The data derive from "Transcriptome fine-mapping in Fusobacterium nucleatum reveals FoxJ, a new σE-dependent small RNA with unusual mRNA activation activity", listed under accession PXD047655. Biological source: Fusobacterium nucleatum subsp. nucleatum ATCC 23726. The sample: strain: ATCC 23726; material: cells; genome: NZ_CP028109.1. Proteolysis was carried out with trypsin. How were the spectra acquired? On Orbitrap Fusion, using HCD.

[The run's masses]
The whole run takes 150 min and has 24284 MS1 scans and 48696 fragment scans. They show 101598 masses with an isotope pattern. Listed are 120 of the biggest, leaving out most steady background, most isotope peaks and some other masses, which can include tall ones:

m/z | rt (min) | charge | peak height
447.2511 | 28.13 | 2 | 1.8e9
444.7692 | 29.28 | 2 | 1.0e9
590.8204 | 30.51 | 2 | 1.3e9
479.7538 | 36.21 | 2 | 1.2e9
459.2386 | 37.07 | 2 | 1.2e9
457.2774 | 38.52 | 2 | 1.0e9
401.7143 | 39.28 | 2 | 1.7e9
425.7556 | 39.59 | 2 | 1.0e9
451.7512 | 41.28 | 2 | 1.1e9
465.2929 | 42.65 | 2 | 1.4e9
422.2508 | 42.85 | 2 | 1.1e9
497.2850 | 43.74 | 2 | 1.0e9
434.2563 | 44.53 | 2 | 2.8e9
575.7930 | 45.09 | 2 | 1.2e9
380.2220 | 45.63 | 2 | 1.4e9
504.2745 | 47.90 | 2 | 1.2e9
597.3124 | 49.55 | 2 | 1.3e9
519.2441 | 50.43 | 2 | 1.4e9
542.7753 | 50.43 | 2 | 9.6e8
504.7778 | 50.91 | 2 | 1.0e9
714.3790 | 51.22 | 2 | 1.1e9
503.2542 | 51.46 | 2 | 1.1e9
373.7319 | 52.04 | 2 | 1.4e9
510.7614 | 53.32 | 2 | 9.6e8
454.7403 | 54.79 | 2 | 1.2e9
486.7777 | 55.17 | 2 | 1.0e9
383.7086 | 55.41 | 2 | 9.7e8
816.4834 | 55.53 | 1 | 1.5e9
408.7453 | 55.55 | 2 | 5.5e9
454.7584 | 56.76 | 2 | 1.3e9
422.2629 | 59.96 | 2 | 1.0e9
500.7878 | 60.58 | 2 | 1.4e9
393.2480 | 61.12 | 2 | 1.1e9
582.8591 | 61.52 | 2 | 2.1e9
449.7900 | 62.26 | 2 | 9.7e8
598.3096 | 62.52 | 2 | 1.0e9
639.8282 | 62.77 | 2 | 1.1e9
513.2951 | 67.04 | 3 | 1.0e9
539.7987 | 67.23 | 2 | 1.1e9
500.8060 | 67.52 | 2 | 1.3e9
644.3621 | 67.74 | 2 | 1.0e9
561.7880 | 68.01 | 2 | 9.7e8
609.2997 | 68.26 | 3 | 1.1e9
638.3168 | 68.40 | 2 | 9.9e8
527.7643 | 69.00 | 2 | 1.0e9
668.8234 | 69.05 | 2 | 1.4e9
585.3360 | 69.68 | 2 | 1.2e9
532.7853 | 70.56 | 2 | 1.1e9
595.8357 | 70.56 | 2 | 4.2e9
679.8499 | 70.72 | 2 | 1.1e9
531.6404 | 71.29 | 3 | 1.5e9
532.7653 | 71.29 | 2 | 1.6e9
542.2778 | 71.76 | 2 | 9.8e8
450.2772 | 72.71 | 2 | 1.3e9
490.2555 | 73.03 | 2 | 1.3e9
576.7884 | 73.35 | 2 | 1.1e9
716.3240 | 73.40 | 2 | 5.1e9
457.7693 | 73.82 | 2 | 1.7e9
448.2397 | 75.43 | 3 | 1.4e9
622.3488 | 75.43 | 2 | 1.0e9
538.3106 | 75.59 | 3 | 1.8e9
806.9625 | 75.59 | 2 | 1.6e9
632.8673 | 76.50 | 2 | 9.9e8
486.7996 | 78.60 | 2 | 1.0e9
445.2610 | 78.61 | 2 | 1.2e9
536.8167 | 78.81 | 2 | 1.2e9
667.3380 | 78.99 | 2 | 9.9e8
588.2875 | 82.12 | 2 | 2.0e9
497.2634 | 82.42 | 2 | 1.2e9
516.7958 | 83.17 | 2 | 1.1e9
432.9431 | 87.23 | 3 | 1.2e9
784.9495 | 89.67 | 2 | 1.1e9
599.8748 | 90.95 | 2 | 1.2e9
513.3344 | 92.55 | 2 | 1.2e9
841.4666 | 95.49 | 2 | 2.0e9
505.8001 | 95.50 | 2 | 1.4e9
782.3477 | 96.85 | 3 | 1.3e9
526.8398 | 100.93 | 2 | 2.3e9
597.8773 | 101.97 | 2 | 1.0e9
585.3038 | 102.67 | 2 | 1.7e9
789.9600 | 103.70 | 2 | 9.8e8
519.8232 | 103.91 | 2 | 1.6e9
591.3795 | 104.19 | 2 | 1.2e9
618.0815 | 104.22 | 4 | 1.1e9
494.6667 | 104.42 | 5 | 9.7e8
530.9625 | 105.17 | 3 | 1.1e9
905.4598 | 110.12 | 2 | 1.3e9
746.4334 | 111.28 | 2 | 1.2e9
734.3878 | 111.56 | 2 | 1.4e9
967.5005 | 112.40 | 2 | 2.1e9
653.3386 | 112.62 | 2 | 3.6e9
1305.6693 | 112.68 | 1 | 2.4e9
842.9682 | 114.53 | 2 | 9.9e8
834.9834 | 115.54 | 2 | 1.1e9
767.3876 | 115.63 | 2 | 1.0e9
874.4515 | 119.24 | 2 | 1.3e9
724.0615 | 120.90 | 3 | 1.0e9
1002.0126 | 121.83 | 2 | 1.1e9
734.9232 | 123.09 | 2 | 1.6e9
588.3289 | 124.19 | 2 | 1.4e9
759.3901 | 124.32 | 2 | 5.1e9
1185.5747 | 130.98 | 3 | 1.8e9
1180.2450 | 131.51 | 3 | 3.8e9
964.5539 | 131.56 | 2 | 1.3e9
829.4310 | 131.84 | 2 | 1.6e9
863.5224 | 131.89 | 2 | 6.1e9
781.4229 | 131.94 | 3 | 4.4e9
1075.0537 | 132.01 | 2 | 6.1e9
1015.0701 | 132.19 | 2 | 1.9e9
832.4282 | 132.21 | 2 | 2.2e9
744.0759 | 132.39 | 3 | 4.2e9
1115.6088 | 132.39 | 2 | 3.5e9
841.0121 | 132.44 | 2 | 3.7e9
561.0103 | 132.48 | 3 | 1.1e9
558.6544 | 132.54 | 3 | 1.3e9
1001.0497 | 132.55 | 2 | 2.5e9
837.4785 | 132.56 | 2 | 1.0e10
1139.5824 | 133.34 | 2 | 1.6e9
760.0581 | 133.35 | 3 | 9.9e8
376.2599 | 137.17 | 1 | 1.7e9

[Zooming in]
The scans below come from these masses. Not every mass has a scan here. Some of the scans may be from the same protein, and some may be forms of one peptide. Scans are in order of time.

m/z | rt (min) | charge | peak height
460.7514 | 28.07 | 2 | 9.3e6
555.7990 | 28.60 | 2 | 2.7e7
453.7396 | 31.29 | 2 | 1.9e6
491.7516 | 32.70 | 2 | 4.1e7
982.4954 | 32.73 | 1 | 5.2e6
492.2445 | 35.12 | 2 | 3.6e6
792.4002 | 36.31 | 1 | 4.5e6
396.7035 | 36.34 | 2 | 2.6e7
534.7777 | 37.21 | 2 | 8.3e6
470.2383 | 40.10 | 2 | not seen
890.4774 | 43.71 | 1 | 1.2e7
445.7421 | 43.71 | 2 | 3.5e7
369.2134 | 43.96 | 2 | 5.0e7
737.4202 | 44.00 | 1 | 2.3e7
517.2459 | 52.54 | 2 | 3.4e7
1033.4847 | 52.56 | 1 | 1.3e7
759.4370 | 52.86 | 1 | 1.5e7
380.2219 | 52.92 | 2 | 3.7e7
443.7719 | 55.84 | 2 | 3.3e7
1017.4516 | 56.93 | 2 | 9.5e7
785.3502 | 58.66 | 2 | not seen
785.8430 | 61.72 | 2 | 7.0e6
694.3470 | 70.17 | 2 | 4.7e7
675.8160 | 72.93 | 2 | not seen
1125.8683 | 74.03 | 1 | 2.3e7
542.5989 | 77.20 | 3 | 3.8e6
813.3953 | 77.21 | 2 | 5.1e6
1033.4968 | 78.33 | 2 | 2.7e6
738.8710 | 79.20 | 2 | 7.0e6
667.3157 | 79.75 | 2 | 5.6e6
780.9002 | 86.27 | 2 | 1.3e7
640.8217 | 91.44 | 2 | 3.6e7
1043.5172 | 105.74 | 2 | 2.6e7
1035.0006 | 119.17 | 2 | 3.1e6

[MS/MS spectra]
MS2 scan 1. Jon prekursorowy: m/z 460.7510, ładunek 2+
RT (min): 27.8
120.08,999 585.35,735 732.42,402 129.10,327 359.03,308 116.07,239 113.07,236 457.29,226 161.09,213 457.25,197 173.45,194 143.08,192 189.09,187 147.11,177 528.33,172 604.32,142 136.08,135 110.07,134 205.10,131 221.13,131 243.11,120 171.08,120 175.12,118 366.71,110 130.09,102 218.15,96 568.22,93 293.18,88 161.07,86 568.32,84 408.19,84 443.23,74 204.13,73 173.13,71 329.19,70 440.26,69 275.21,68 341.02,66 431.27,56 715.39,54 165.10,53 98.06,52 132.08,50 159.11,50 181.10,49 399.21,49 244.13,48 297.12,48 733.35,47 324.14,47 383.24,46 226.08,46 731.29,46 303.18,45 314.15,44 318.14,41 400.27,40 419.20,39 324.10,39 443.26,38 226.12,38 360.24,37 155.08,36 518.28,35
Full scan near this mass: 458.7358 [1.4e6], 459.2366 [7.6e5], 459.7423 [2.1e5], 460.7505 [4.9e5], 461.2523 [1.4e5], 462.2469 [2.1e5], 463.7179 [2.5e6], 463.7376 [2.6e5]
Proposed sequence: STFGAGPRK - 99%
Interpreted peaks: 120.08 -> F immonium | 129.10 -> y1-H2O | 130.09 -> y1-NH3 | 147.11 -> y1 | 155.08 -> int. GP | 161.09 -> a2 | 171.08 -> b2-H2O | 189.09 -> b2 | 205.10 -> int. FG | 226.12 -> int. AGP | 293.18 -> y6²⁺ | 318.14 -> b3-H2O | 366.71 -> y7²⁺ | 383.24 -> y3-NH3 | 400.27 -> y3 | 440.26 -> y4-NH3 | 457.29 -> y4 | 528.33 -> y5 | 568.32 -> y6-NH3 | 585.35 -> y6 | 715.39 -> y7-NH3 | 732.42 -> y7

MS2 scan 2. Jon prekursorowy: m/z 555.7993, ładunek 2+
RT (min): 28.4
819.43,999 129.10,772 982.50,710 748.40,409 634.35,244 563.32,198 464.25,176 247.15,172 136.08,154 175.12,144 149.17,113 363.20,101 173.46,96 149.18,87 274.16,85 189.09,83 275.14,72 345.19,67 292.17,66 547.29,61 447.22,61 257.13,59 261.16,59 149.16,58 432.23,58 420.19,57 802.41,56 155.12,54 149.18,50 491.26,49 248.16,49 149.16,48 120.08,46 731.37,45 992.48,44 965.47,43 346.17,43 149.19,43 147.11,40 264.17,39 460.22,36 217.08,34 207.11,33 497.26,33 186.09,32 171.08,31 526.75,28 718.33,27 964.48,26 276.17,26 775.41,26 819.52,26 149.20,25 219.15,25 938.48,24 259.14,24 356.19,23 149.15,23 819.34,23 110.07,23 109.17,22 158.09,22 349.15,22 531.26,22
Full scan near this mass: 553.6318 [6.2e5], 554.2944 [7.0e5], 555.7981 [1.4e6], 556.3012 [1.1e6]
Proposed sequence: KYANAVTSTR - 99%
Interpreted peaks: 136.08 -> Y immonium | 158.09 -> y1-NH3 | 171.08 -> int. TS-H2O | 175.12 -> y1 | 186.09 -> int. AN | 189.09 -> int. TS | 257.13 -> int. ANA | 259.14 -> y2-NH3 | 264.17 -> a2 | 274.16 -> b2-H2O | 275.14 -> b2-NH3 | 276.17 -> y2 | 292.17 -> b2 | 345.19 -> b3-H2O | 346.17 -> b3-NH3 | 349.15 -> int. YAN | 356.19 -> int. ANAV | 363.20 -> b3 | 420.19 -> int. YANA | 447.22 -> y4-NH3 | 460.22 -> b4-NH3 | 464.25 -> y4 | 531.26 -> b5-NH3 | 547.29 -> prec-NH3²⁺ | 563.32 -> y5 | 634.35 -> y6 | 731.37 -> b7-NH3 | 748.40 -> b7 | 802.41 -> y8-NH3 | 819.43 -> y8 | 964.48 -> y9-H2O | 965.47 -> y9-NH3 | 982.50 -> y9

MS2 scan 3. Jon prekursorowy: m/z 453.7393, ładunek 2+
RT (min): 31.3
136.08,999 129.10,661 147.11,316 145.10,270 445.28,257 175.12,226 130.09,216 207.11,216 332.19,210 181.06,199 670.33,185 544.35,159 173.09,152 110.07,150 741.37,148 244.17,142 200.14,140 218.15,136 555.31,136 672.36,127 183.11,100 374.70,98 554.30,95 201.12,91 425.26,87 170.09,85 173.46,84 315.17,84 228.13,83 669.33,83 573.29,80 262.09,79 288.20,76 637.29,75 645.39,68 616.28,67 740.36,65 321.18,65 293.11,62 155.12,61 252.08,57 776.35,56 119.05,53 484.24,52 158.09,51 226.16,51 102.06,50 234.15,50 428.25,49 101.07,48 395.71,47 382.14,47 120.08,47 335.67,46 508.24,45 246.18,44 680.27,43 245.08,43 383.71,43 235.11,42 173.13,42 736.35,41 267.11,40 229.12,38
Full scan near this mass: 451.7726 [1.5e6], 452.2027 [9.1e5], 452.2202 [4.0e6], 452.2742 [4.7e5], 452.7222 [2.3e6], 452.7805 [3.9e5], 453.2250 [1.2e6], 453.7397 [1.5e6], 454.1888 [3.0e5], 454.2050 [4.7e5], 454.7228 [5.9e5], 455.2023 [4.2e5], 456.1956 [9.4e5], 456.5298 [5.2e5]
Proposed sequence: NM[Oxidation]TVINAK - 99%
Interpreted peaks: 129.10 -> y1-H2O | 130.09 -> y1-NH3 | 147.11 -> y1 | 200.14 -> y2-H2O | 201.12 -> y2-NH3 | 218.15 -> y2 | 262.09 -> b2 | 315.17 -> y3-NH3 | 332.19 -> y3 | 428.25 -> y4-NH3 | 445.28 -> y4 | 544.35 -> y5 | 645.39 -> y6

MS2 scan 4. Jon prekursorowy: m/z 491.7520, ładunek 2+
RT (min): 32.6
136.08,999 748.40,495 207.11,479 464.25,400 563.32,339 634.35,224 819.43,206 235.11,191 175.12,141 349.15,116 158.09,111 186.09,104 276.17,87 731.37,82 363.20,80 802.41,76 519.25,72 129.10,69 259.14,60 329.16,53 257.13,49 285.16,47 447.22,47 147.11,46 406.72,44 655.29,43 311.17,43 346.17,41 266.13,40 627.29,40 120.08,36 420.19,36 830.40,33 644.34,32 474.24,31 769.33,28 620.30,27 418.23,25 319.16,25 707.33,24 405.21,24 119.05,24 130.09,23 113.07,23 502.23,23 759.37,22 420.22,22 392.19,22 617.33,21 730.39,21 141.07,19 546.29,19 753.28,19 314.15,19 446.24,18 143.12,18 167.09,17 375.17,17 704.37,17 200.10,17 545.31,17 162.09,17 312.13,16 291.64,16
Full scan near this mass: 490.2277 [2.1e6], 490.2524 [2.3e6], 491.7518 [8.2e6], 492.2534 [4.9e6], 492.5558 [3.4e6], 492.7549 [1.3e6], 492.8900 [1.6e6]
Compared with scan 2, this peptide measures about 128.09 Da lighter. The peaks in common include scan 2's y1, y2, y4, y5, y6 and y8. Shifted by that mass: scan 2's b3 to 235.11 (b2 here), b7 to 620.30 (b6 here).
Proposed sequence: YANAVTSTR - 99%
Interpreted peaks: 136.08 -> Y immonium | 158.09 -> y1-NH3 | 175.12 -> y1 | 186.09 -> int. AN | 207.11 -> a2 | 235.11 -> b2 | 257.13 -> int. ANA | 259.14 -> y2-NH3 | 276.17 -> y2 | 285.16 -> int. NAV | 346.17 -> y3-NH3 | 349.15 -> b3 | 363.20 -> y3 | 392.19 -> a4 | 420.19 -> b4 | 446.24 -> y4-H2O | 447.22 -> y4-NH3 | 464.25 -> y4 | 502.23 -> b5-NH3 | 519.25 -> b5 | 545.31 -> y5-H2O | 546.29 -> y5-NH3 | 563.32 -> y5 | 617.33 -> y6-NH3 | 620.30 -> b6 | 634.35 -> y6 | 707.33 -> b7 | 730.39 -> y7-H2O | 731.37 -> y7-NH3 | 748.40 -> y7 | 802.41 -> y8-NH3 | 819.43 -> y8
Likely also present: GRDYYNSTNETR, 3+, precursor 492.56. Ions: 329.16 -> b3 | 405.21 -> y3 | 655.29 -> b5 | 769.33 -> b6

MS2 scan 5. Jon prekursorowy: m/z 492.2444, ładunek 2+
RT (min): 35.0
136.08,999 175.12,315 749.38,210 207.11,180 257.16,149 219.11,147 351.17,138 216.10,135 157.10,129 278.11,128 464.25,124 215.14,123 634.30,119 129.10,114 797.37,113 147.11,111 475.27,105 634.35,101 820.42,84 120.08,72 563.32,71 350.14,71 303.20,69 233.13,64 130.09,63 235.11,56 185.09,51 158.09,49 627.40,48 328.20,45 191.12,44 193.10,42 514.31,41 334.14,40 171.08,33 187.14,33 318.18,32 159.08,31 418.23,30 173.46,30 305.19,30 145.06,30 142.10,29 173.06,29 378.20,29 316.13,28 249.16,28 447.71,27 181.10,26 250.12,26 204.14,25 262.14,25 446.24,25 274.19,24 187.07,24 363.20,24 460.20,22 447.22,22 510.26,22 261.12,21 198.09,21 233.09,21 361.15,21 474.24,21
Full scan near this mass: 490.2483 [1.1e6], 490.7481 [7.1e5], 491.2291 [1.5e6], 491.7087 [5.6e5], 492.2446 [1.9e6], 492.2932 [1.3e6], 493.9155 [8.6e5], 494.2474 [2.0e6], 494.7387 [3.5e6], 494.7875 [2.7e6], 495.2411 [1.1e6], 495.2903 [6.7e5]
Compared with scan 4, this peptide measures about 0.98 Da heavier. The peaks in common include scan 4's b2, y1, y3, y4, y5 and y6. Shifted by that mass: that scan's b3 to 350.14, y7 to 749.38, y8 to 820.42.
Proposed sequence: YAN[Deamidated]AVTSTR - 99%
Interpreted peaks: 136.08 -> Y immonium | 158.09 -> y1-NH3 | 159.08 -> int. AN[Deamidated]-CO | 175.12 -> y1 | 187.07 -> int. AN[Deamidated] | 207.11 -> a2 | 235.11 -> b2 | 350.14 -> b3 | 363.20 -> y3 | 446.24 -> y4-H2O | 447.22 -> y4-NH3 | 464.25 -> y4 | 563.32 -> y5 | 634.35 -> y6 | 749.38 -> y7 | 820.42 -> y8

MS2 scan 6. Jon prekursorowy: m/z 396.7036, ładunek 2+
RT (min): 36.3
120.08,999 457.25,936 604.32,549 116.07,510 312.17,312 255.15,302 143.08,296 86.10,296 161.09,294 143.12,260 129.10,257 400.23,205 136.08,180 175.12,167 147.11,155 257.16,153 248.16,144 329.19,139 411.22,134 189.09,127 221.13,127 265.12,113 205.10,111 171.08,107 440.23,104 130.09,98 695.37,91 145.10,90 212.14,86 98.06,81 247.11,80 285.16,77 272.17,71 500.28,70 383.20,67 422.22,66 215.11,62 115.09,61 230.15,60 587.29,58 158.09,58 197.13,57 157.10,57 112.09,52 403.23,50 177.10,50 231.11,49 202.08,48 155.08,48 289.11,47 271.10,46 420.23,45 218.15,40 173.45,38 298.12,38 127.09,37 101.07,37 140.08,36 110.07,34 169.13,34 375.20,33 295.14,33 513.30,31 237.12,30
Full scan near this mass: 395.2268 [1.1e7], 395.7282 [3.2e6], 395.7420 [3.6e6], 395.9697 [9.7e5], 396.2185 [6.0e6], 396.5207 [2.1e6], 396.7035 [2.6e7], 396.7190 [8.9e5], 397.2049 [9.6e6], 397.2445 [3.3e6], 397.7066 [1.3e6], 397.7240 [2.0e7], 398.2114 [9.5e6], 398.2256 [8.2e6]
Compared with scan 1, the neutral mass is about 128.09 Da lighter. The peaks in common include scan 1's b2. Moved by the same mass: that scan's y3 to 272.17 (y2 here), y4 to 329.19 (y3 here), y5 to 400.23 (y4 here), y6 to 457.25 (y5 here), y7 to 604.32 (y6 here).
Proposed sequence: STFGAGPR - 99%
Interpreted peaks: 112.09 -> R-NH3 immonium | 120.08 -> F immonium | 127.09 -> int. GP-CO | 155.08 -> int. GP | 158.09 -> y1-NH3 | 161.09 -> a2 | 171.08 -> b2-H2O | 175.12 -> y1 | 177.10 -> int. FG-CO | 189.09 -> b2 | 205.10 -> int. FG | 255.15 -> y2-NH3 | 272.17 -> y2 | 312.17 -> y3-NH3 | 329.19 -> y3 | 383.20 -> y4-NH3 | 400.23 -> y4 | 440.23 -> y5-NH3 | 457.25 -> y5 | 587.29 -> y6-NH3 | 604.32 -> y6

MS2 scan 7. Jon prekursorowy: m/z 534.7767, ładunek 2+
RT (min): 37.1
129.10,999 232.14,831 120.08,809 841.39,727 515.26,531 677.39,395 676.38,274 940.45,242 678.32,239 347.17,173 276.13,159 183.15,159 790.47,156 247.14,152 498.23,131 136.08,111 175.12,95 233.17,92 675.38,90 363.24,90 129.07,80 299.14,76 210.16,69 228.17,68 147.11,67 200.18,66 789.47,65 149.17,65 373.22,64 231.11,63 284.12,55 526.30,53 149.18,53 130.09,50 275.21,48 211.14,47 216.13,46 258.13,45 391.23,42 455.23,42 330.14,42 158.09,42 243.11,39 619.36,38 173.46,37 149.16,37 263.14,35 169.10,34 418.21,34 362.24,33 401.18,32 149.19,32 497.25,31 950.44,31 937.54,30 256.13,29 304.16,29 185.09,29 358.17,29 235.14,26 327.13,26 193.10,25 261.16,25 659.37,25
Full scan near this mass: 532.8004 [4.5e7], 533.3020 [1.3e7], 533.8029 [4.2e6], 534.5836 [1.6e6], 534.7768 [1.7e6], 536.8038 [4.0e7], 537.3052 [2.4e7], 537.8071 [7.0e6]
Proposed sequence: KVYYPAN[Deamidated]GR - 99%
Interpreted peaks: 136.08 -> Y immonium | 158.09 -> y1-NH3 | 169.10 -> int. PA | 175.12 -> y1 | 200.18 -> a2 | 210.16 -> b2-H2O | 211.14 -> b2-NH3 | 228.17 -> b2 | 232.14 -> y2 | 235.14 -> int. VY-CO | 258.13 -> y5²⁺ | 263.14 -> int. VY | 284.12 -> int. PAN[Deamidated] | 299.14 -> int. YY-CO | 327.13 -> int. YY | 330.14 -> y3-NH3 | 347.17 -> y3 | 363.24 -> a3 | 373.22 -> b3-H2O | 391.23 -> b3 | 401.18 -> y4-NH3 | 418.21 -> y4 | 498.23 -> y5-NH3 | 515.26 -> y5 | 678.32 -> y6 | 841.39 -> y7 | 940.45 -> y8

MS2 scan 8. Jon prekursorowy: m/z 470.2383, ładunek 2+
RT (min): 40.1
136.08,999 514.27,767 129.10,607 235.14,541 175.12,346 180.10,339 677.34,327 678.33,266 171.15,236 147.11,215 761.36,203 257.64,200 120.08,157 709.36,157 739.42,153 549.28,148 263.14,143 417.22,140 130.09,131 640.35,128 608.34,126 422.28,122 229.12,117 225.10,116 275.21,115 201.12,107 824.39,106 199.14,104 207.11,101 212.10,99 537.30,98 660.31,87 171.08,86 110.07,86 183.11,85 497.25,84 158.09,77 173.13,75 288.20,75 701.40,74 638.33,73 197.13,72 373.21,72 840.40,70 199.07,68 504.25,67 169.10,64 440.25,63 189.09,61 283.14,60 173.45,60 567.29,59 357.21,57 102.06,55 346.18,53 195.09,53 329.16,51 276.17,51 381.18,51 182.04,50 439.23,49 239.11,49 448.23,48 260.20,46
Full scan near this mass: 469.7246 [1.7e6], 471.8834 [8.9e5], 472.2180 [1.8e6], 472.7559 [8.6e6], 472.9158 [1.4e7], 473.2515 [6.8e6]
Proposed sequence: VYYPANGR - 99%
Interpreted peaks: 136.08 -> Y immonium | 158.09 -> y1-NH3 | 169.10 -> int. PA | 175.12 -> y1 | 235.14 -> a2 | 257.64 -> y5²⁺ | 263.14 -> b2 | 283.14 -> int. PAN | 329.16 -> y3-NH3 | 346.18 -> y3 | 417.22 -> y4 | 497.25 -> y5-NH3 | 514.27 -> y5 | 660.31 -> y6-NH3 | 677.34 -> y6 | 840.40 -> y7

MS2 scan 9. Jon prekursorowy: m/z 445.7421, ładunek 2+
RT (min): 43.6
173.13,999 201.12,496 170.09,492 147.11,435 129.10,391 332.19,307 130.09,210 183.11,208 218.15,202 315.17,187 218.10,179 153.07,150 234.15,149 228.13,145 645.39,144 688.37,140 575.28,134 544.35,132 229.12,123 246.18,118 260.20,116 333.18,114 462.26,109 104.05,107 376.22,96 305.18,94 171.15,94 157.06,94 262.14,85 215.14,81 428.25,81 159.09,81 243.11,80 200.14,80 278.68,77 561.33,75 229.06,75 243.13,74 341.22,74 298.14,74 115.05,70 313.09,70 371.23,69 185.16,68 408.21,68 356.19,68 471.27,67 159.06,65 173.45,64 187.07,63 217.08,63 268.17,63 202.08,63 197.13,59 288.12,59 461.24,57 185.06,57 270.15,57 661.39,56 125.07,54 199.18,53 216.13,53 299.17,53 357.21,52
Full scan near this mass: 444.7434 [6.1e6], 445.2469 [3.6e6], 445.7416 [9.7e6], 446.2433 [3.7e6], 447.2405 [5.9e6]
Compared with scan 3, the neutral mass is about 15.99 Da lighter. Recurring here: scan 3's y1, y2, y3, y5 and y6.
Proposed sequence: NMTVINAK - 98%
Interpreted peaks: 104.05 -> M immonium | 129.10 -> y1-H2O | 130.09 -> y1-NH3 | 147.11 -> y1 | 200.14 -> y2-H2O | 201.12 -> y2-NH3 | 218.10 -> a2 | 218.15 -> y2 | 229.06 -> b2-NH3 | 299.17 -> int. INA | 315.17 -> y3-NH3 | 332.19 -> y3 | 428.25 -> y4-NH3 | 544.35 -> y5 | 645.39 -> y6
Likely also present: SLLNQADK, 2+, precursor 444.74. Ions: 262.14 -> y2 | 333.18 -> y3 | 461.24 -> y4 | 575.28 -> y5 | 688.37 -> y6

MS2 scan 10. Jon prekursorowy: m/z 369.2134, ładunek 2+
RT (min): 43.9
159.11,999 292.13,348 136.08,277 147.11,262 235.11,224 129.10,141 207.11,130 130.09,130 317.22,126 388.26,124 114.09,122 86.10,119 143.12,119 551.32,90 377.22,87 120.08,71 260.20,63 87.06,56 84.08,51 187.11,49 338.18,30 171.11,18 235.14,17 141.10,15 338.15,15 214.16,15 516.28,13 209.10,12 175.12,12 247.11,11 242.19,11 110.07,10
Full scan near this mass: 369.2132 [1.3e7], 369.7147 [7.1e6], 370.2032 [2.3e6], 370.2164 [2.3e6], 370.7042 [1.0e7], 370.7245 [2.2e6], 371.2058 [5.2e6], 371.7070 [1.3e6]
Proposed sequence: SVYAGIK - 99%
Interpreted peaks: 84.08 -> K-NH3 immonium | 86.10 -> L/I immonium | 129.10 -> y1-H2O | 130.09 -> y1-NH3 | 136.08 -> Y immonium | 143.12 -> int. GI-CO | 147.11 -> y1 | 159.11 -> a2 | 171.11 -> int. GI | 187.11 -> b2 | 207.11 -> int. YA-CO | 235.11 -> int. YA | 242.19 -> y2-H2O | 260.20 -> y2 | 292.13 -> int. YAG | 317.22 -> y3 | 388.26 -> y4 | 551.32 -> y5

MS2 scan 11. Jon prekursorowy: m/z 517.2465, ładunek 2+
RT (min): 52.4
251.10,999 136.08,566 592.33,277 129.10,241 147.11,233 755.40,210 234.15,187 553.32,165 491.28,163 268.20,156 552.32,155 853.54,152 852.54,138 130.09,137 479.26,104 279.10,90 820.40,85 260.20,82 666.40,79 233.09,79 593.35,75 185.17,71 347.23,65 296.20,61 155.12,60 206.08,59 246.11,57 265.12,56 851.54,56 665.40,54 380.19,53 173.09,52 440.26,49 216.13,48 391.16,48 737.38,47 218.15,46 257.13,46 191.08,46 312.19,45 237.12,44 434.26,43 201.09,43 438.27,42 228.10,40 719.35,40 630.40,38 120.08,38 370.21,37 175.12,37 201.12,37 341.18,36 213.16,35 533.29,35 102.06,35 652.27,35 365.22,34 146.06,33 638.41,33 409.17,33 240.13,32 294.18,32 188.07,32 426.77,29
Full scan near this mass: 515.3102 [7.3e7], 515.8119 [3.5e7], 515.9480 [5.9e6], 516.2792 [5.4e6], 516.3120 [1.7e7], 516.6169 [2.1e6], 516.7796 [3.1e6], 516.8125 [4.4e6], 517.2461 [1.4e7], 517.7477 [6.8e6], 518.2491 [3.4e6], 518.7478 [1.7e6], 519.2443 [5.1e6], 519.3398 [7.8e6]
Proposed sequence: DYYTGSLSK - 99%
Interpreted peaks: 129.10 -> y1-H2O | 130.09 -> y1-NH3 | 136.08 -> Y immonium | 147.11 -> y1 | 201.12 -> int. SL | 216.13 -> y2-H2O | 228.10 -> int. TGS-H2O | 234.15 -> y2 | 237.12 -> int. YT-CO | 246.11 -> int. TGS | 251.10 -> a2 | 265.12 -> int. YT | 279.10 -> b2 | 347.23 -> y3 | 409.17 -> int. YTGS | 434.26 -> y4 | 491.28 -> y5 | 592.33 -> y6 | 737.38 -> y7-H2O | 755.40 -> y7

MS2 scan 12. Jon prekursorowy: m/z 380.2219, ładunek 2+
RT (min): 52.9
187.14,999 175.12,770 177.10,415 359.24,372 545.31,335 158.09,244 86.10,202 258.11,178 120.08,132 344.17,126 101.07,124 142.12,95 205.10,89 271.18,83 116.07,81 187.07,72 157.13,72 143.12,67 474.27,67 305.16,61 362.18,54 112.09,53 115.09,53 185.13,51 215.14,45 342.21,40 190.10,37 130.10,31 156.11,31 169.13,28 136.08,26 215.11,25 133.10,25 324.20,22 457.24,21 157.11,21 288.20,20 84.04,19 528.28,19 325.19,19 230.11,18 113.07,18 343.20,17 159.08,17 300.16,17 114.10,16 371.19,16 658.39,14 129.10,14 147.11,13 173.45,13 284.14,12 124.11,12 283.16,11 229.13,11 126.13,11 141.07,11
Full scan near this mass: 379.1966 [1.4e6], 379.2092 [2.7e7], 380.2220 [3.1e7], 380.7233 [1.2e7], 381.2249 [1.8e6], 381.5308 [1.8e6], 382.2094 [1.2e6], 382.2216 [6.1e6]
Proposed sequence: TIADALR - 99%
Interpreted peaks: 86.10 -> L/I immonium | 112.09 -> R-NH3 immonium | 157.11 -> y1-H2O | 157.13 -> int. IA-CO | 158.09 -> y1-NH3 | 159.08 -> int. AD-CO | 175.12 -> y1 | 185.13 -> int. IA | 187.07 -> int. AD | 187.14 -> a2 | 215.14 -> b2 | 258.11 -> int. ADA | 271.18 -> y2-NH3 | 288.20 -> y2 | 300.16 -> int. IAD | 342.21 -> y3-NH3 | 359.24 -> y3 | 371.19 -> int. IADA | 457.24 -> y4-NH3 | 474.27 -> y4 | 528.28 -> y5-NH3 | 545.31 -> y5 | 658.39 -> y6

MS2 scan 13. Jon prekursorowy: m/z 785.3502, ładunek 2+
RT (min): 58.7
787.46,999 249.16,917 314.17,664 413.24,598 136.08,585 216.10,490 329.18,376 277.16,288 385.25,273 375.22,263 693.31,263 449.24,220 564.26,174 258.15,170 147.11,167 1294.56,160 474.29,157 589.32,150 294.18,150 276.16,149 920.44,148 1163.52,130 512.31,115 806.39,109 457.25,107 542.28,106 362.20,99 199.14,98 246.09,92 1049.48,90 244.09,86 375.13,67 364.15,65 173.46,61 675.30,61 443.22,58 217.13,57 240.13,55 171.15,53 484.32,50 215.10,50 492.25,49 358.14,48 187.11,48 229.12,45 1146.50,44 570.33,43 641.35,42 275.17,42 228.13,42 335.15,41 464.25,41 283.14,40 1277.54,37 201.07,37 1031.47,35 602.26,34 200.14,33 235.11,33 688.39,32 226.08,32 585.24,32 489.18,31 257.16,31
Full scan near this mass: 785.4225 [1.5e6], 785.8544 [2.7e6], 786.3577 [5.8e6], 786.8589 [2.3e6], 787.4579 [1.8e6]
Proposed sequence: TNPFSSNNQNFDGK - 60%
Interpreted peaks: 147.11 -> y1 | 187.11 -> y2-NH3 | 216.10 -> b2

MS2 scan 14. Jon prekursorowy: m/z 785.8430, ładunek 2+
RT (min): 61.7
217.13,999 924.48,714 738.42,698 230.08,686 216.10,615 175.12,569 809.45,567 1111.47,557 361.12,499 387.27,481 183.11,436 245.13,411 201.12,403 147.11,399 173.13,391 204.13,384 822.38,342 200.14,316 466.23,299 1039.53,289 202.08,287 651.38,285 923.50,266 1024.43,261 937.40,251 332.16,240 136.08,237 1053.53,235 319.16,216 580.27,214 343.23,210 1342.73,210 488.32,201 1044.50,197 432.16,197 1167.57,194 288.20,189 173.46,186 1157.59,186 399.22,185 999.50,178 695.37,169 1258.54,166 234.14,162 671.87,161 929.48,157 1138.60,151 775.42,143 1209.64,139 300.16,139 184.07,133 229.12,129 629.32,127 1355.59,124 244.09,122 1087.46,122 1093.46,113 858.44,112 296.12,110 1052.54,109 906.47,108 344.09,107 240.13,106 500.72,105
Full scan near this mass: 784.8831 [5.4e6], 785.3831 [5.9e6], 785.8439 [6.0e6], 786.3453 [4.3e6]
Proposed sequence: TNPFSSN[Deamidated]NQNFDGK - 95%
Interpreted peaks: 147.11 -> y1 | 204.13 -> y2 | 216.10 -> b2 | 296.12 -> b3-NH3 | 319.16 -> y3 | 332.16 -> int. PFS | 466.23 -> y4 | 580.27 -> y5 | 822.38 -> y7 | 937.40 -> y8 | 1024.43 -> y9 | 1093.46 -> y10-H2O | 1111.47 -> y10 | 1258.54 -> y11 | 1355.59 -> y12

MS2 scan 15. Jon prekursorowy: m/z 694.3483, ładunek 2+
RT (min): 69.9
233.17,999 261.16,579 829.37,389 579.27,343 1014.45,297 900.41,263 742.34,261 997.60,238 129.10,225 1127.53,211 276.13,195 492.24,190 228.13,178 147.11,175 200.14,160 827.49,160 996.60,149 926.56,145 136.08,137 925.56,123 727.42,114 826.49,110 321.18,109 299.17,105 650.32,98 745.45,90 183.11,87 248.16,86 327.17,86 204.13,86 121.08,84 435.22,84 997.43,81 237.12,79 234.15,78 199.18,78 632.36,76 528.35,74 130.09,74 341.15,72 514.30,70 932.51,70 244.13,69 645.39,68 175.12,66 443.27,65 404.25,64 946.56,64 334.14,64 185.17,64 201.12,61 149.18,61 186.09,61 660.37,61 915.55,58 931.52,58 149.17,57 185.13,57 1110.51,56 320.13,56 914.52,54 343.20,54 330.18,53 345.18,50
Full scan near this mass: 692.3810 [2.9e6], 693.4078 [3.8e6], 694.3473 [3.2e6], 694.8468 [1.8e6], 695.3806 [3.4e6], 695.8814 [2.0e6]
Proposed sequence: FLLNASYSGNSSK - 99%
Interpreted peaks: 129.10 -> y1-H2O | 130.09 -> y1-NH3 | 136.08 -> Y immonium | 147.11 -> y1 | 186.09 -> int. NA | 200.14 -> int. LN-CO | 228.13 -> int. LN | 233.17 -> a2 | 234.15 -> y2 | 261.16 -> b2 | 299.17 -> int. LNA | 321.18 -> y3 | 435.22 -> y4 | 492.24 -> y5 | 579.27 -> y6 | 742.34 -> y7 | 829.37 -> y8 | 900.41 -> y9 | 997.43 -> y10-NH3 | 1014.45 -> y10 | 1110.51 -> y11-NH3 | 1127.53 -> y11
Likely also present: AGFIAVVGRPNVGK, 2+, precursor 692.91. Ions: 204.13 -> y2 | 276.13 -> b3 | 514.30 -> y5 | 727.42 -> y7 | 826.49 -> y8 | 925.56 -> y9 | 996.60 -> y10

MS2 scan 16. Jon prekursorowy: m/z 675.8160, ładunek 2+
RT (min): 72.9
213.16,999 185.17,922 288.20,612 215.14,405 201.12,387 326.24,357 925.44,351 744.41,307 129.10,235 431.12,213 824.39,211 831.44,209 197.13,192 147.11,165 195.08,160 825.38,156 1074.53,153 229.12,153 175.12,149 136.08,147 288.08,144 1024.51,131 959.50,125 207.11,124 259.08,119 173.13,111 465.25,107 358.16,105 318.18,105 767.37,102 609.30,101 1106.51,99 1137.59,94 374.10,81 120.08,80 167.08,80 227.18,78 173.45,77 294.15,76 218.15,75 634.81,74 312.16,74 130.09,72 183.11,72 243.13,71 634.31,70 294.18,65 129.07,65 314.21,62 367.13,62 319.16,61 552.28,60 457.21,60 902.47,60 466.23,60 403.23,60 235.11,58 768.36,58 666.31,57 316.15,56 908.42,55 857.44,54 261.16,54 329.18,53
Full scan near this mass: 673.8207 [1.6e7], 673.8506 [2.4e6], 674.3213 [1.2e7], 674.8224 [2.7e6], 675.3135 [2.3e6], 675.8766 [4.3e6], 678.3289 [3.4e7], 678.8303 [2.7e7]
Proposed sequence: QM[Oxidation]DGASPMLDLR at M+1 - 70% or QM[Oxidation]DGASPMIDLR at M+1 - 30%
Interpreted peaks (best match): 175.12 -> y1 | 259.08 -> b2-NH3 | 288.20 -> y2 | 374.10 -> b3-NH3 | 403.23 -> y3 | 431.12 -> b4-NH3 | 457.21 -> int. PMLD | 666.31 -> prec-H2O²⁺ | 744.41 -> y6 | 831.44 -> y7 | 902.47 -> y8 | 959.50 -> y9 | 1074.53 -> y10

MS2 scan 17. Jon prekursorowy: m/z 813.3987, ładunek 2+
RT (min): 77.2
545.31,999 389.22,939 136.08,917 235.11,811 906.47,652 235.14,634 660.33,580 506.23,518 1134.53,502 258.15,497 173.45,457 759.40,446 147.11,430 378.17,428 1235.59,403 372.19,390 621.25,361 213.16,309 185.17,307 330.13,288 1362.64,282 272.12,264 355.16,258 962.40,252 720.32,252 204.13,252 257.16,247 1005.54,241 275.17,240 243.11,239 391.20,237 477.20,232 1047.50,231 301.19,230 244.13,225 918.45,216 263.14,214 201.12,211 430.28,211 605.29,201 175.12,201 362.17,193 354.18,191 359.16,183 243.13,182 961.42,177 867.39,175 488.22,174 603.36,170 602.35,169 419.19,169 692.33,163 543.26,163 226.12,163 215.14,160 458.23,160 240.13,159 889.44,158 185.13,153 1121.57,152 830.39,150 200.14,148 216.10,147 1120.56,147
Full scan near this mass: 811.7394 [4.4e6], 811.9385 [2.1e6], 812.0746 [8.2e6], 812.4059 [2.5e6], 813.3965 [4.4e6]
Proposed sequence: DFKDDVFVN[Deamidated]GVNQK - 98%
Interpreted peaks: 147.11 -> y1 | 235.11 -> a2 | 243.11 -> int. NQ | 244.13 -> int. KD | 257.16 -> y2-H2O | 258.15 -> y2-NH3 | 272.12 -> int. VN[Deamidated]G | 275.17 -> y2 | 330.13 -> int. DDV | 359.16 -> int. KDD | 362.17 -> int. DVF | 372.19 -> y3-NH3 | 389.22 -> y3 | 391.20 -> b3 | 419.19 -> int. FVN[Deamidated]G | 458.23 -> int. KDDV | 477.20 -> int. DDVF | 488.22 -> b4-H2O | 506.23 -> b4 | 545.31 -> y5 | 621.25 -> b5 | 660.33 -> y6 | 692.33 -> a6 | 720.32 -> b6 | 759.40 -> y7 | 867.39 -> b7 | 889.44 -> y8-NH3 | 906.47 -> y8 | 1005.54 -> y9 | 1120.56 -> y10 | 1121.57 -> y10 M+1 | 1235.59 -> y11

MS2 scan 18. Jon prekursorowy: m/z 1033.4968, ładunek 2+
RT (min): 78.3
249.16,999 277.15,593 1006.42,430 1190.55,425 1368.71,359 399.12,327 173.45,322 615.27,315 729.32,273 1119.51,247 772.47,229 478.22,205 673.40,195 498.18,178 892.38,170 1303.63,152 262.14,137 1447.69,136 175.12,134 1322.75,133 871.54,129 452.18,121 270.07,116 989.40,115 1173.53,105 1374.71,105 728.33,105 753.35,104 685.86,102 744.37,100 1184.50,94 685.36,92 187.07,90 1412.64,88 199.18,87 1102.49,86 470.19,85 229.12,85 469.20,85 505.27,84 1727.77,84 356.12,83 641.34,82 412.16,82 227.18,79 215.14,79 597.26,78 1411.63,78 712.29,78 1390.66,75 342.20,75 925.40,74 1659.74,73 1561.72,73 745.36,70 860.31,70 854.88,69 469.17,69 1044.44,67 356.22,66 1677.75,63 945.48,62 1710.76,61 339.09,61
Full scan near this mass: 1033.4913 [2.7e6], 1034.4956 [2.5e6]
Proposed sequence: YLLDNGSIAINYNHSEDK - 99%
Interpreted peaks: 199.18 -> int. LL-CO | 227.18 -> int. LL | 229.12 -> int. LD | 249.16 -> a2 | 262.14 -> y2 | 277.15 -> b2 | 342.20 -> int. LLD | 469.17 -> int. HSED | 478.22 -> y4 | 505.27 -> b4 | 597.26 -> y5-H2O | 615.27 -> y5 | 712.29 -> y6-NH3 | 729.32 -> y6 | 745.36 -> b7-H2O | 892.38 -> y7 | 989.40 -> y8-NH3 | 1006.42 -> y8 | 1102.49 -> y9-NH3 | 1119.51 -> y9 | 1173.53 -> y10-NH3 | 1190.55 -> y10 | 1303.63 -> y11 | 1390.66 -> y12 | 1447.69 -> y13 | 1561.72 -> y14 | 1659.74 -> y15-NH3

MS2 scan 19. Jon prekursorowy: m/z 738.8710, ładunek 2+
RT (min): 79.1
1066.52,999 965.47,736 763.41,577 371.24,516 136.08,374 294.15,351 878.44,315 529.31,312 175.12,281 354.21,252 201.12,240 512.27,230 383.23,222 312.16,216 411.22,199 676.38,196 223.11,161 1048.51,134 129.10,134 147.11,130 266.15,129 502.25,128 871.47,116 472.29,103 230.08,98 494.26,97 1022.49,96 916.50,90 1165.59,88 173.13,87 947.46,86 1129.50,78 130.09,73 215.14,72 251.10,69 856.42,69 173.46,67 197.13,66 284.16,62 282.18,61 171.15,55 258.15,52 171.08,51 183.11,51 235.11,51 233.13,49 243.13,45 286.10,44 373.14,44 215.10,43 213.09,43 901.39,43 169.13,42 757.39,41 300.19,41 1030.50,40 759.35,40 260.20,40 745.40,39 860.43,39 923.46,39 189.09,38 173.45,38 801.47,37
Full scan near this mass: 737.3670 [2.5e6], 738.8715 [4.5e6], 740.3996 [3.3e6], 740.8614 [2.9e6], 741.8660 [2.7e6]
Proposed sequence: [Gln->pyro-Glu]-QTVVTSDSFGTPVR - 99%
Interpreted peaks: 169.13 -> int. PV-CO | 171.08 -> int. TS-H2O | 173.13 -> int. TV-CO | 175.12 -> y1 | 183.11 -> int. TV-H2O | 189.09 -> int. TS | 197.13 -> int. PV | 201.12 -> int. TV | 213.09 -> b2 | 235.11 -> int. SF | 282.18 -> int. TVV-H2O | 284.16 -> a3 | 294.15 -> b3-H2O | 300.19 -> int. TVV | 312.16 -> b3 | 354.21 -> y3-NH3 | 371.24 -> y3 | 383.23 -> a4 | 411.22 -> b4 | 472.29 -> y4 | 494.26 -> b5-H2O | 512.27 -> b5 | 529.31 -> y5 | 676.38 -> y6 | 745.40 -> y7-H2O | 763.41 -> y7 | 860.43 -> y8-H2O | 878.44 -> y8 | 947.46 -> y9-H2O | 965.47 -> y9 | 1048.51 -> y10-H2O | 1066.52 -> y10 | 1165.59 -> y11

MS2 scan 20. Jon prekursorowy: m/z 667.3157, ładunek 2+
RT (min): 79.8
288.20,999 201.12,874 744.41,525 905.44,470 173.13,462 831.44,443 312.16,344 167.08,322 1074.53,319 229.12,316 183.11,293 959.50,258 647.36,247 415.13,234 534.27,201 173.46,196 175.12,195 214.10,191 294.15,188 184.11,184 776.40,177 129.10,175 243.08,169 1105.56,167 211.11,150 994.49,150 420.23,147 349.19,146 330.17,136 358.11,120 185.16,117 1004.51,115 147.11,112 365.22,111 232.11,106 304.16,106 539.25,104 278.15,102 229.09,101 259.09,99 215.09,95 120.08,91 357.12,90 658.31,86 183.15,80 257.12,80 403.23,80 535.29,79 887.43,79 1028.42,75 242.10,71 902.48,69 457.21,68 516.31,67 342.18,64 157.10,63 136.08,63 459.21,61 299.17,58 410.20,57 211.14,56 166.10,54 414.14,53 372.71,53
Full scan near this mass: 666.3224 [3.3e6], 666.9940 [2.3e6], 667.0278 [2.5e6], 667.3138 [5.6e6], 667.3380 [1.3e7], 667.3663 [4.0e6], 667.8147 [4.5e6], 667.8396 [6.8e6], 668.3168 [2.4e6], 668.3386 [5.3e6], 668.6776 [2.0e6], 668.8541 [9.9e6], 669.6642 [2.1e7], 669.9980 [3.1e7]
Proposed sequence: QMDGASPMLDLR - 50% or QMDGASPMIDLR - 50%
Interpreted peaks (best match): 175.12 -> y1 | 232.11 -> a2 | 242.10 -> b2-H2O | 243.08 -> b2-NH3 | 288.20 -> y2 | 357.12 -> b3-H2O | 358.11 -> b3-NH3 | 372.71 -> y6²⁺ | 403.23 -> y3 | 414.14 -> b4-H2O | 415.13 -> b4-NH3 | 457.21 -> int. PMLD | 516.31 -> y4 | 647.36 -> y5 | 658.31 -> prec-H2O²⁺ | 744.41 -> y6 | 831.44 -> y7 | 902.48 -> y8 | 959.50 -> y9 | 1028.42 -> b10-H2O | 1074.53 -> y10

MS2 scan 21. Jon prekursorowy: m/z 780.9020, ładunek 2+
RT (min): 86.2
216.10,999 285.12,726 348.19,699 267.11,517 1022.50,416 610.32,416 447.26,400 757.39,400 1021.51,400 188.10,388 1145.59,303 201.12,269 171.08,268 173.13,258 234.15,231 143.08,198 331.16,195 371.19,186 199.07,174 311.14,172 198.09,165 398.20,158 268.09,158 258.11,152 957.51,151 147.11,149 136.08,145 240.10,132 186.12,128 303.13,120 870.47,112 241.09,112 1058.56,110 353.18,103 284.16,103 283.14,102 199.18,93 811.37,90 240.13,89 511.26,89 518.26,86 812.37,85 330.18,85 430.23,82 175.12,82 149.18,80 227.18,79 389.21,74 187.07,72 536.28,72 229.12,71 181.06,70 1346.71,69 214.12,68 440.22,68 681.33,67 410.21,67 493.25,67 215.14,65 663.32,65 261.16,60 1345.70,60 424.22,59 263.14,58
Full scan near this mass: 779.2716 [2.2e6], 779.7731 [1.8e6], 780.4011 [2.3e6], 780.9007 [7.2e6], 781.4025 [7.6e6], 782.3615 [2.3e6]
Proposed sequence: NTSISTSIFYVNSK - 99%
Interpreted peaks: 136.08 -> Y immonium | 147.11 -> y1 | 173.13 -> int. SI-CO | 186.12 -> int. VN-CO | 188.10 -> a2 | 198.09 -> b2-H2O | 199.07 -> b2-NH3 | 201.12 -> int. SI | 214.12 -> int. VN | 216.10 -> b2 | 234.15 -> y2 | 261.16 -> int. IF | 263.14 -> int. YV | 283.14 -> int. FY-CO | 285.12 -> b3-H2O | 303.13 -> b3 | 311.14 -> int. FY | 330.18 -> y3-H2O | 331.16 -> y3-NH3 | 348.19 -> y3 | 389.21 -> int. TSIS | 398.20 -> b4-H2O | 410.21 -> int. FYV | 424.22 -> int. IFY | 430.23 -> y4-NH3 | 447.26 -> y4 | 511.26 -> int. SIFY | 610.32 -> y5 | 757.39 -> y6 | 870.47 -> y7 | 957.51 -> y8 | 1058.56 -> y9 | 1145.59 -> y10 | 1345.70 -> y12 | 1346.71 -> y12 M+1

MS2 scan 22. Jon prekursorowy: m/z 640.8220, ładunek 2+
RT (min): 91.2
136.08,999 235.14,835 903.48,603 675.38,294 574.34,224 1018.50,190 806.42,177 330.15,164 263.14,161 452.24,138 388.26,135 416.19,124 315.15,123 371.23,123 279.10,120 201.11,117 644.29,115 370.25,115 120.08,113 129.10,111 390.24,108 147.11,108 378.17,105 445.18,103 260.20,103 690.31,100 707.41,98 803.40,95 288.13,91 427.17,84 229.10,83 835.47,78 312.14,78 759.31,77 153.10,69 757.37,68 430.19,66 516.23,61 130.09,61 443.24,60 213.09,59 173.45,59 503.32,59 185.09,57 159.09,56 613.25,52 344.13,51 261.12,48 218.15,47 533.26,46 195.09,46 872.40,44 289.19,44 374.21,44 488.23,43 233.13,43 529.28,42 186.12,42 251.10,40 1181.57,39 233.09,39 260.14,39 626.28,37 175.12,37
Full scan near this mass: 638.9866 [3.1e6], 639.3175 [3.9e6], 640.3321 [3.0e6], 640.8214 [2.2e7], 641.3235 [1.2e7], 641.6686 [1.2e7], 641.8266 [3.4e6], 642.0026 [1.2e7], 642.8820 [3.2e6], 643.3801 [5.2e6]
Proposed sequence: VYDPMTWQLK - 99%
Interpreted peaks: 129.10 -> y1-H2O | 130.09 -> y1-NH3 | 136.08 -> Y immonium | 147.11 -> y1 | 159.09 -> W immonium | 185.09 -> int. DP-CO | 201.11 -> int. PM-CO | 213.09 -> int. DP | 229.10 -> int. PM | 233.09 -> int. MT | 235.14 -> a2 | 251.10 -> int. YD-CO | 260.14 -> int. TW-CO | 260.20 -> y2 | 263.14 -> b2 | 279.10 -> int. YD | 288.13 -> int. TW | 312.14 -> int. PMT-H2O | 315.15 -> int. WQ | 330.15 -> int. PMT | 344.13 -> int. DPM | 370.25 -> y3-H2O | 371.23 -> y3-NH3 | 378.17 -> b3 | 388.26 -> y3 | 416.19 -> int. TWQ | 443.24 -> y7-H2O²⁺ | 445.18 -> int. DPMT | 452.24 -> y7²⁺ | 516.23 -> int. PMTW | 529.28 -> int. TWQL | 574.34 -> y4 | 644.29 -> int. PMTWQ | 675.38 -> y5 | 757.37 -> int. PMTWQL | 806.42 -> y6 | 903.48 -> y7 | 1018.50 -> y8 | 1181.57 -> y9

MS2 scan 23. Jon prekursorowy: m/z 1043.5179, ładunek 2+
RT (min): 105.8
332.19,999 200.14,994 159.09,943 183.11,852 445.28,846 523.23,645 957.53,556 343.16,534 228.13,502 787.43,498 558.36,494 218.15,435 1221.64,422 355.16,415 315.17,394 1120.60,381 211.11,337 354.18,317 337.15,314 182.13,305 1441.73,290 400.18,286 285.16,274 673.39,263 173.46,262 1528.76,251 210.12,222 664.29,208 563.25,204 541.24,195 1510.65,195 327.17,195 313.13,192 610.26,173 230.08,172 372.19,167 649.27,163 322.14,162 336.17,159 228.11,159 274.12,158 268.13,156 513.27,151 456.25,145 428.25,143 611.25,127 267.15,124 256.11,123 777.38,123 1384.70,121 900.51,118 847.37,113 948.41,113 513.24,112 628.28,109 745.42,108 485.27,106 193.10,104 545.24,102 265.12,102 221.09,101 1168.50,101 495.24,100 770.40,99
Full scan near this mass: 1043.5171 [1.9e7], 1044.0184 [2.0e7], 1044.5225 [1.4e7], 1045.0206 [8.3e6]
Proposed sequence: QVGSWSGYTYGINDIINAK - 99%
Interpreted peaks: 159.09 -> W immonium | 193.10 -> int. GY-CO | 200.14 -> a2 | 210.12 -> b2-H2O | 211.11 -> b2-NH3 | 218.15 -> y2 | 221.09 -> int. GY | 228.13 -> b2 | 230.08 -> int. ND | 256.11 -> int. SW-H2O | 265.12 -> int. YT | 267.15 -> b3-H2O | 268.13 -> b3-NH3 | 274.12 -> int. SW | 285.16 -> b3 | 315.17 -> y3-NH3 | 322.14 -> int. GYT | 332.19 -> y3 | 343.16 -> int. IND | 354.18 -> b4-H2O | 355.16 -> b4-NH3 | 372.19 -> b4 | 400.18 -> int. GIND | 428.25 -> y4-NH3 | 445.28 -> y4 | 456.25 -> int. INDI | 541.24 -> b5-NH3 | 558.36 -> y5 | 628.28 -> b6-NH3 | 673.39 -> y6 | 770.40 -> y7-NH3 | 787.43 -> y7 | 847.37 -> b8-H2O | 900.51 -> y8 | 948.41 -> b9-H2O | 957.53 -> y9 | 1120.60 -> y10 | 1168.50 -> b11-H2O | 1221.64 -> y11 | 1384.70 -> y12 | 1441.73 -> y13 | 1510.65 -> b14-H2O | 1528.76 -> y14

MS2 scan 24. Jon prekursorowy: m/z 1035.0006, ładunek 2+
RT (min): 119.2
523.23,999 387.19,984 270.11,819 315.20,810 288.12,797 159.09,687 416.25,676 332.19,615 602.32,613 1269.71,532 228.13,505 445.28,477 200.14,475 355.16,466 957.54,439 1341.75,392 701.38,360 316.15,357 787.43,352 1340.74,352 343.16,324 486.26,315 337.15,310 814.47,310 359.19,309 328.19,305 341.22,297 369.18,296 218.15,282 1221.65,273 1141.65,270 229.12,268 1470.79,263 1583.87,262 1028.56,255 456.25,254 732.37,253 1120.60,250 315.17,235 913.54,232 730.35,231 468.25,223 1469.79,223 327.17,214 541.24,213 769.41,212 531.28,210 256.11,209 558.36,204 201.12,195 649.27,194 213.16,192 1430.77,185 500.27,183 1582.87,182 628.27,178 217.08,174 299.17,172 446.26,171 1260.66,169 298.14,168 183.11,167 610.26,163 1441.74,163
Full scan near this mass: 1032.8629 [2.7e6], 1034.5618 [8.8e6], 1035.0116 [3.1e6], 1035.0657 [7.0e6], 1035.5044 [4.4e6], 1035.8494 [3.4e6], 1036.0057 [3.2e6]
Against scan 23, the neutral mass is about 17.03 Da lighter. Shared peaks include scan 23's y3, y4, y5, y7, y9, y10, y11 and y13. Shifted by that mass: scan 23's b4 to 355.16.
Proposed sequence: [Gln->pyro-Glu]-QVGSWSGYTYGINDIINAK - 99%
Interpreted peaks: 159.09 -> W immonium | 183.11 -> a2 | 200.14 -> y2-H2O | 201.12 -> y2-NH3 | 218.15 -> y2 | 299.17 -> int. INA | 315.17 -> y3-NH3 | 327.17 -> a4 | 332.19 -> y3 | 337.15 -> b4-H2O | 341.22 -> int. IIN | 343.16 -> int. IND | 355.16 -> b4 | 445.28 -> y4 | 456.25 -> int. INDI | 523.23 -> b5-H2O | 541.24 -> b5 | 558.36 -> y5 | 610.26 -> b6-H2O | 628.27 -> b6 | 787.43 -> y7 | 957.54 -> y9 | 1120.60 -> y10 | 1221.65 -> y11 | 1441.74 -> y13
Likely also present: ASEVVLEAGALDVLVADTPAK, 2+, precursor 1034.56. Ions: 288.12 -> b3 | 315.20 -> y3 | 387.19 -> b4 | 416.25 -> y4 | 486.26 -> b5 | 531.28 -> y5 | 602.32 -> y6 | 701.38 -> y7 | 814.47 -> y8 | 913.54 -> y9 | 1028.56 -> y10 | 1141.65 -> y11 | 1269.71 -> y13 | 1340.74 -> y14 | 1469.79 -> y15 | 1582.87 -> y16

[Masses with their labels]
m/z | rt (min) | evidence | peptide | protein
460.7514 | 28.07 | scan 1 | STFGAGPRK | TonB-dependent receptor plug domain protein (D5RA78)
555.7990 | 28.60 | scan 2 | KYANAVTSTR | TonB-dependent receptor plug domain protein (D5RA78)
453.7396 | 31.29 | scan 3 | NM[Oxidation]TVINAK | TonB-dependent receptor plug domain protein (D5RA78)
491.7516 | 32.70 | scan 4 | YANAVTSTR | TonB-dependent receptor plug domain protein (D5RA78)
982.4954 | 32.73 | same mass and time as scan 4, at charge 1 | YANAVTSTR | TonB-dependent receptor plug domain protein (D5RA78)
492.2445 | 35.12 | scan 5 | YAN[Deamidated]AVTSTR | TonB-dependent receptor plug domain protein (D5RA78)
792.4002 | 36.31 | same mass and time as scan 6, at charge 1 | STFGAGPR | TonB-dependent receptor plug domain protein (D5RA78)
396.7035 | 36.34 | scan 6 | STFGAGPR | TonB-dependent receptor plug domain protein (D5RA78)
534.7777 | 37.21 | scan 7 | KVYYPAN[Deamidated]GR | TonB-dependent receptor plug domain protein (D5RA78)
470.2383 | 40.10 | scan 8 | VYYPANGR | TonB-dependent receptor plug domain protein (D5RA78)
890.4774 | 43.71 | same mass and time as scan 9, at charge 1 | NMTVINAK | TonB-dependent receptor plug domain protein (D5RA78)
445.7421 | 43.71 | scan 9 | NMTVINAK | TonB-dependent receptor plug domain protein (D5RA78)
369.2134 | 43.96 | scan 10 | SVYAGIK | TonB-dependent receptor plug domain protein (D5RA78)
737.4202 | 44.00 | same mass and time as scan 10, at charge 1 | SVYAGIK | TonB-dependent receptor plug domain protein (D5RA78)
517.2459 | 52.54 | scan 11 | DYYTGSLSK | TonB-dependent receptor plug domain protein (D5RA78)
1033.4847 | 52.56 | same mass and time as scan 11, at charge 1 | DYYTGSLSK | TonB-dependent receptor plug domain protein (D5RA78)
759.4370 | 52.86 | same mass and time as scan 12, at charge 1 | TIADALR | TonB-dependent receptor plug domain protein (D5RA78)
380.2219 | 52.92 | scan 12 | TIADALR | TonB-dependent receptor plug domain protein (D5RA78)
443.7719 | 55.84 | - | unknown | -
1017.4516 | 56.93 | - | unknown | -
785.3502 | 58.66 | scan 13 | TNPFSSNNQNFDGK (uncertain) | TonB-dependent receptor plug domain protein (D5RA78), if the peptide is right
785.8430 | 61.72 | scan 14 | TNPFSSN[Deamidated]NQNFDGK | TonB-dependent receptor plug domain protein (D5RA78)
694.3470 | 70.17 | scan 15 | FLLNASYSGNSSK | TonB-dependent receptor plug domain protein (D5RA78)
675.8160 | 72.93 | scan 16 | QM[Oxidation]DGASPMLDLR at M+1 (I or L uncertain) | TonB-dependent receptor plug domain protein (D5RA78)
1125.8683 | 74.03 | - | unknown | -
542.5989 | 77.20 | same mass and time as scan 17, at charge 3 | DFKDDVFVN[Deamidated]GVNQK | TonB-dependent receptor plug domain protein (D5RA78)
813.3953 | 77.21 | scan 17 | DFKDDVFVN[Deamidated]GVNQK | TonB-dependent receptor plug domain protein (D5RA78)
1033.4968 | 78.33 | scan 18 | YLLDNGSIAINYNHSEDK | TonB-dependent receptor plug domain protein (D5RA78)
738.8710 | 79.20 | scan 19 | [Gln->pyro-Glu]-QTVVTSDSFGTPVR | TonB-dependent receptor plug domain protein (D5RA78)
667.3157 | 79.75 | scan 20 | QMDGASPMLDLR (I or L uncertain) | TonB-dependent receptor plug domain protein (D5RA78)
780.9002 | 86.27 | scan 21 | NTSISTSIFYVNSK | TonB-dependent receptor plug domain protein (D5RA78)
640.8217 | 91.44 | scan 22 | VYDPMTWQLK | TonB-dependent receptor plug domain protein (D5RA78)
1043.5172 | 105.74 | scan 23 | QVGSWSGYTYGINDIINAK | TonB-dependent receptor plug domain protein (D5RA78)
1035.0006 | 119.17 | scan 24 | [Gln->pyro-Glu]-QVGSWSGYTYGINDIINAK | TonB-dependent receptor plug domain protein (D5RA78)

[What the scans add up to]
- Scans 1, 2, 3, 4, 5, 6, 7, 8, 9, 10, 11, 12, 14, 15, 16, 17, 18, 19, 20, 21, 22, 23 and 24: 19 peptides of TonB-dependent receptor plug domain protein (HMPREF0397_0113, D5RA78). These scans cover residues 30-43, 48-55, 64-70, 79-90, 188-200, 225-251, 260-278, 338-351, 392-401, 471-484, 492-505 and 621-654 of its 657 residues. Scan 13 may belong here too.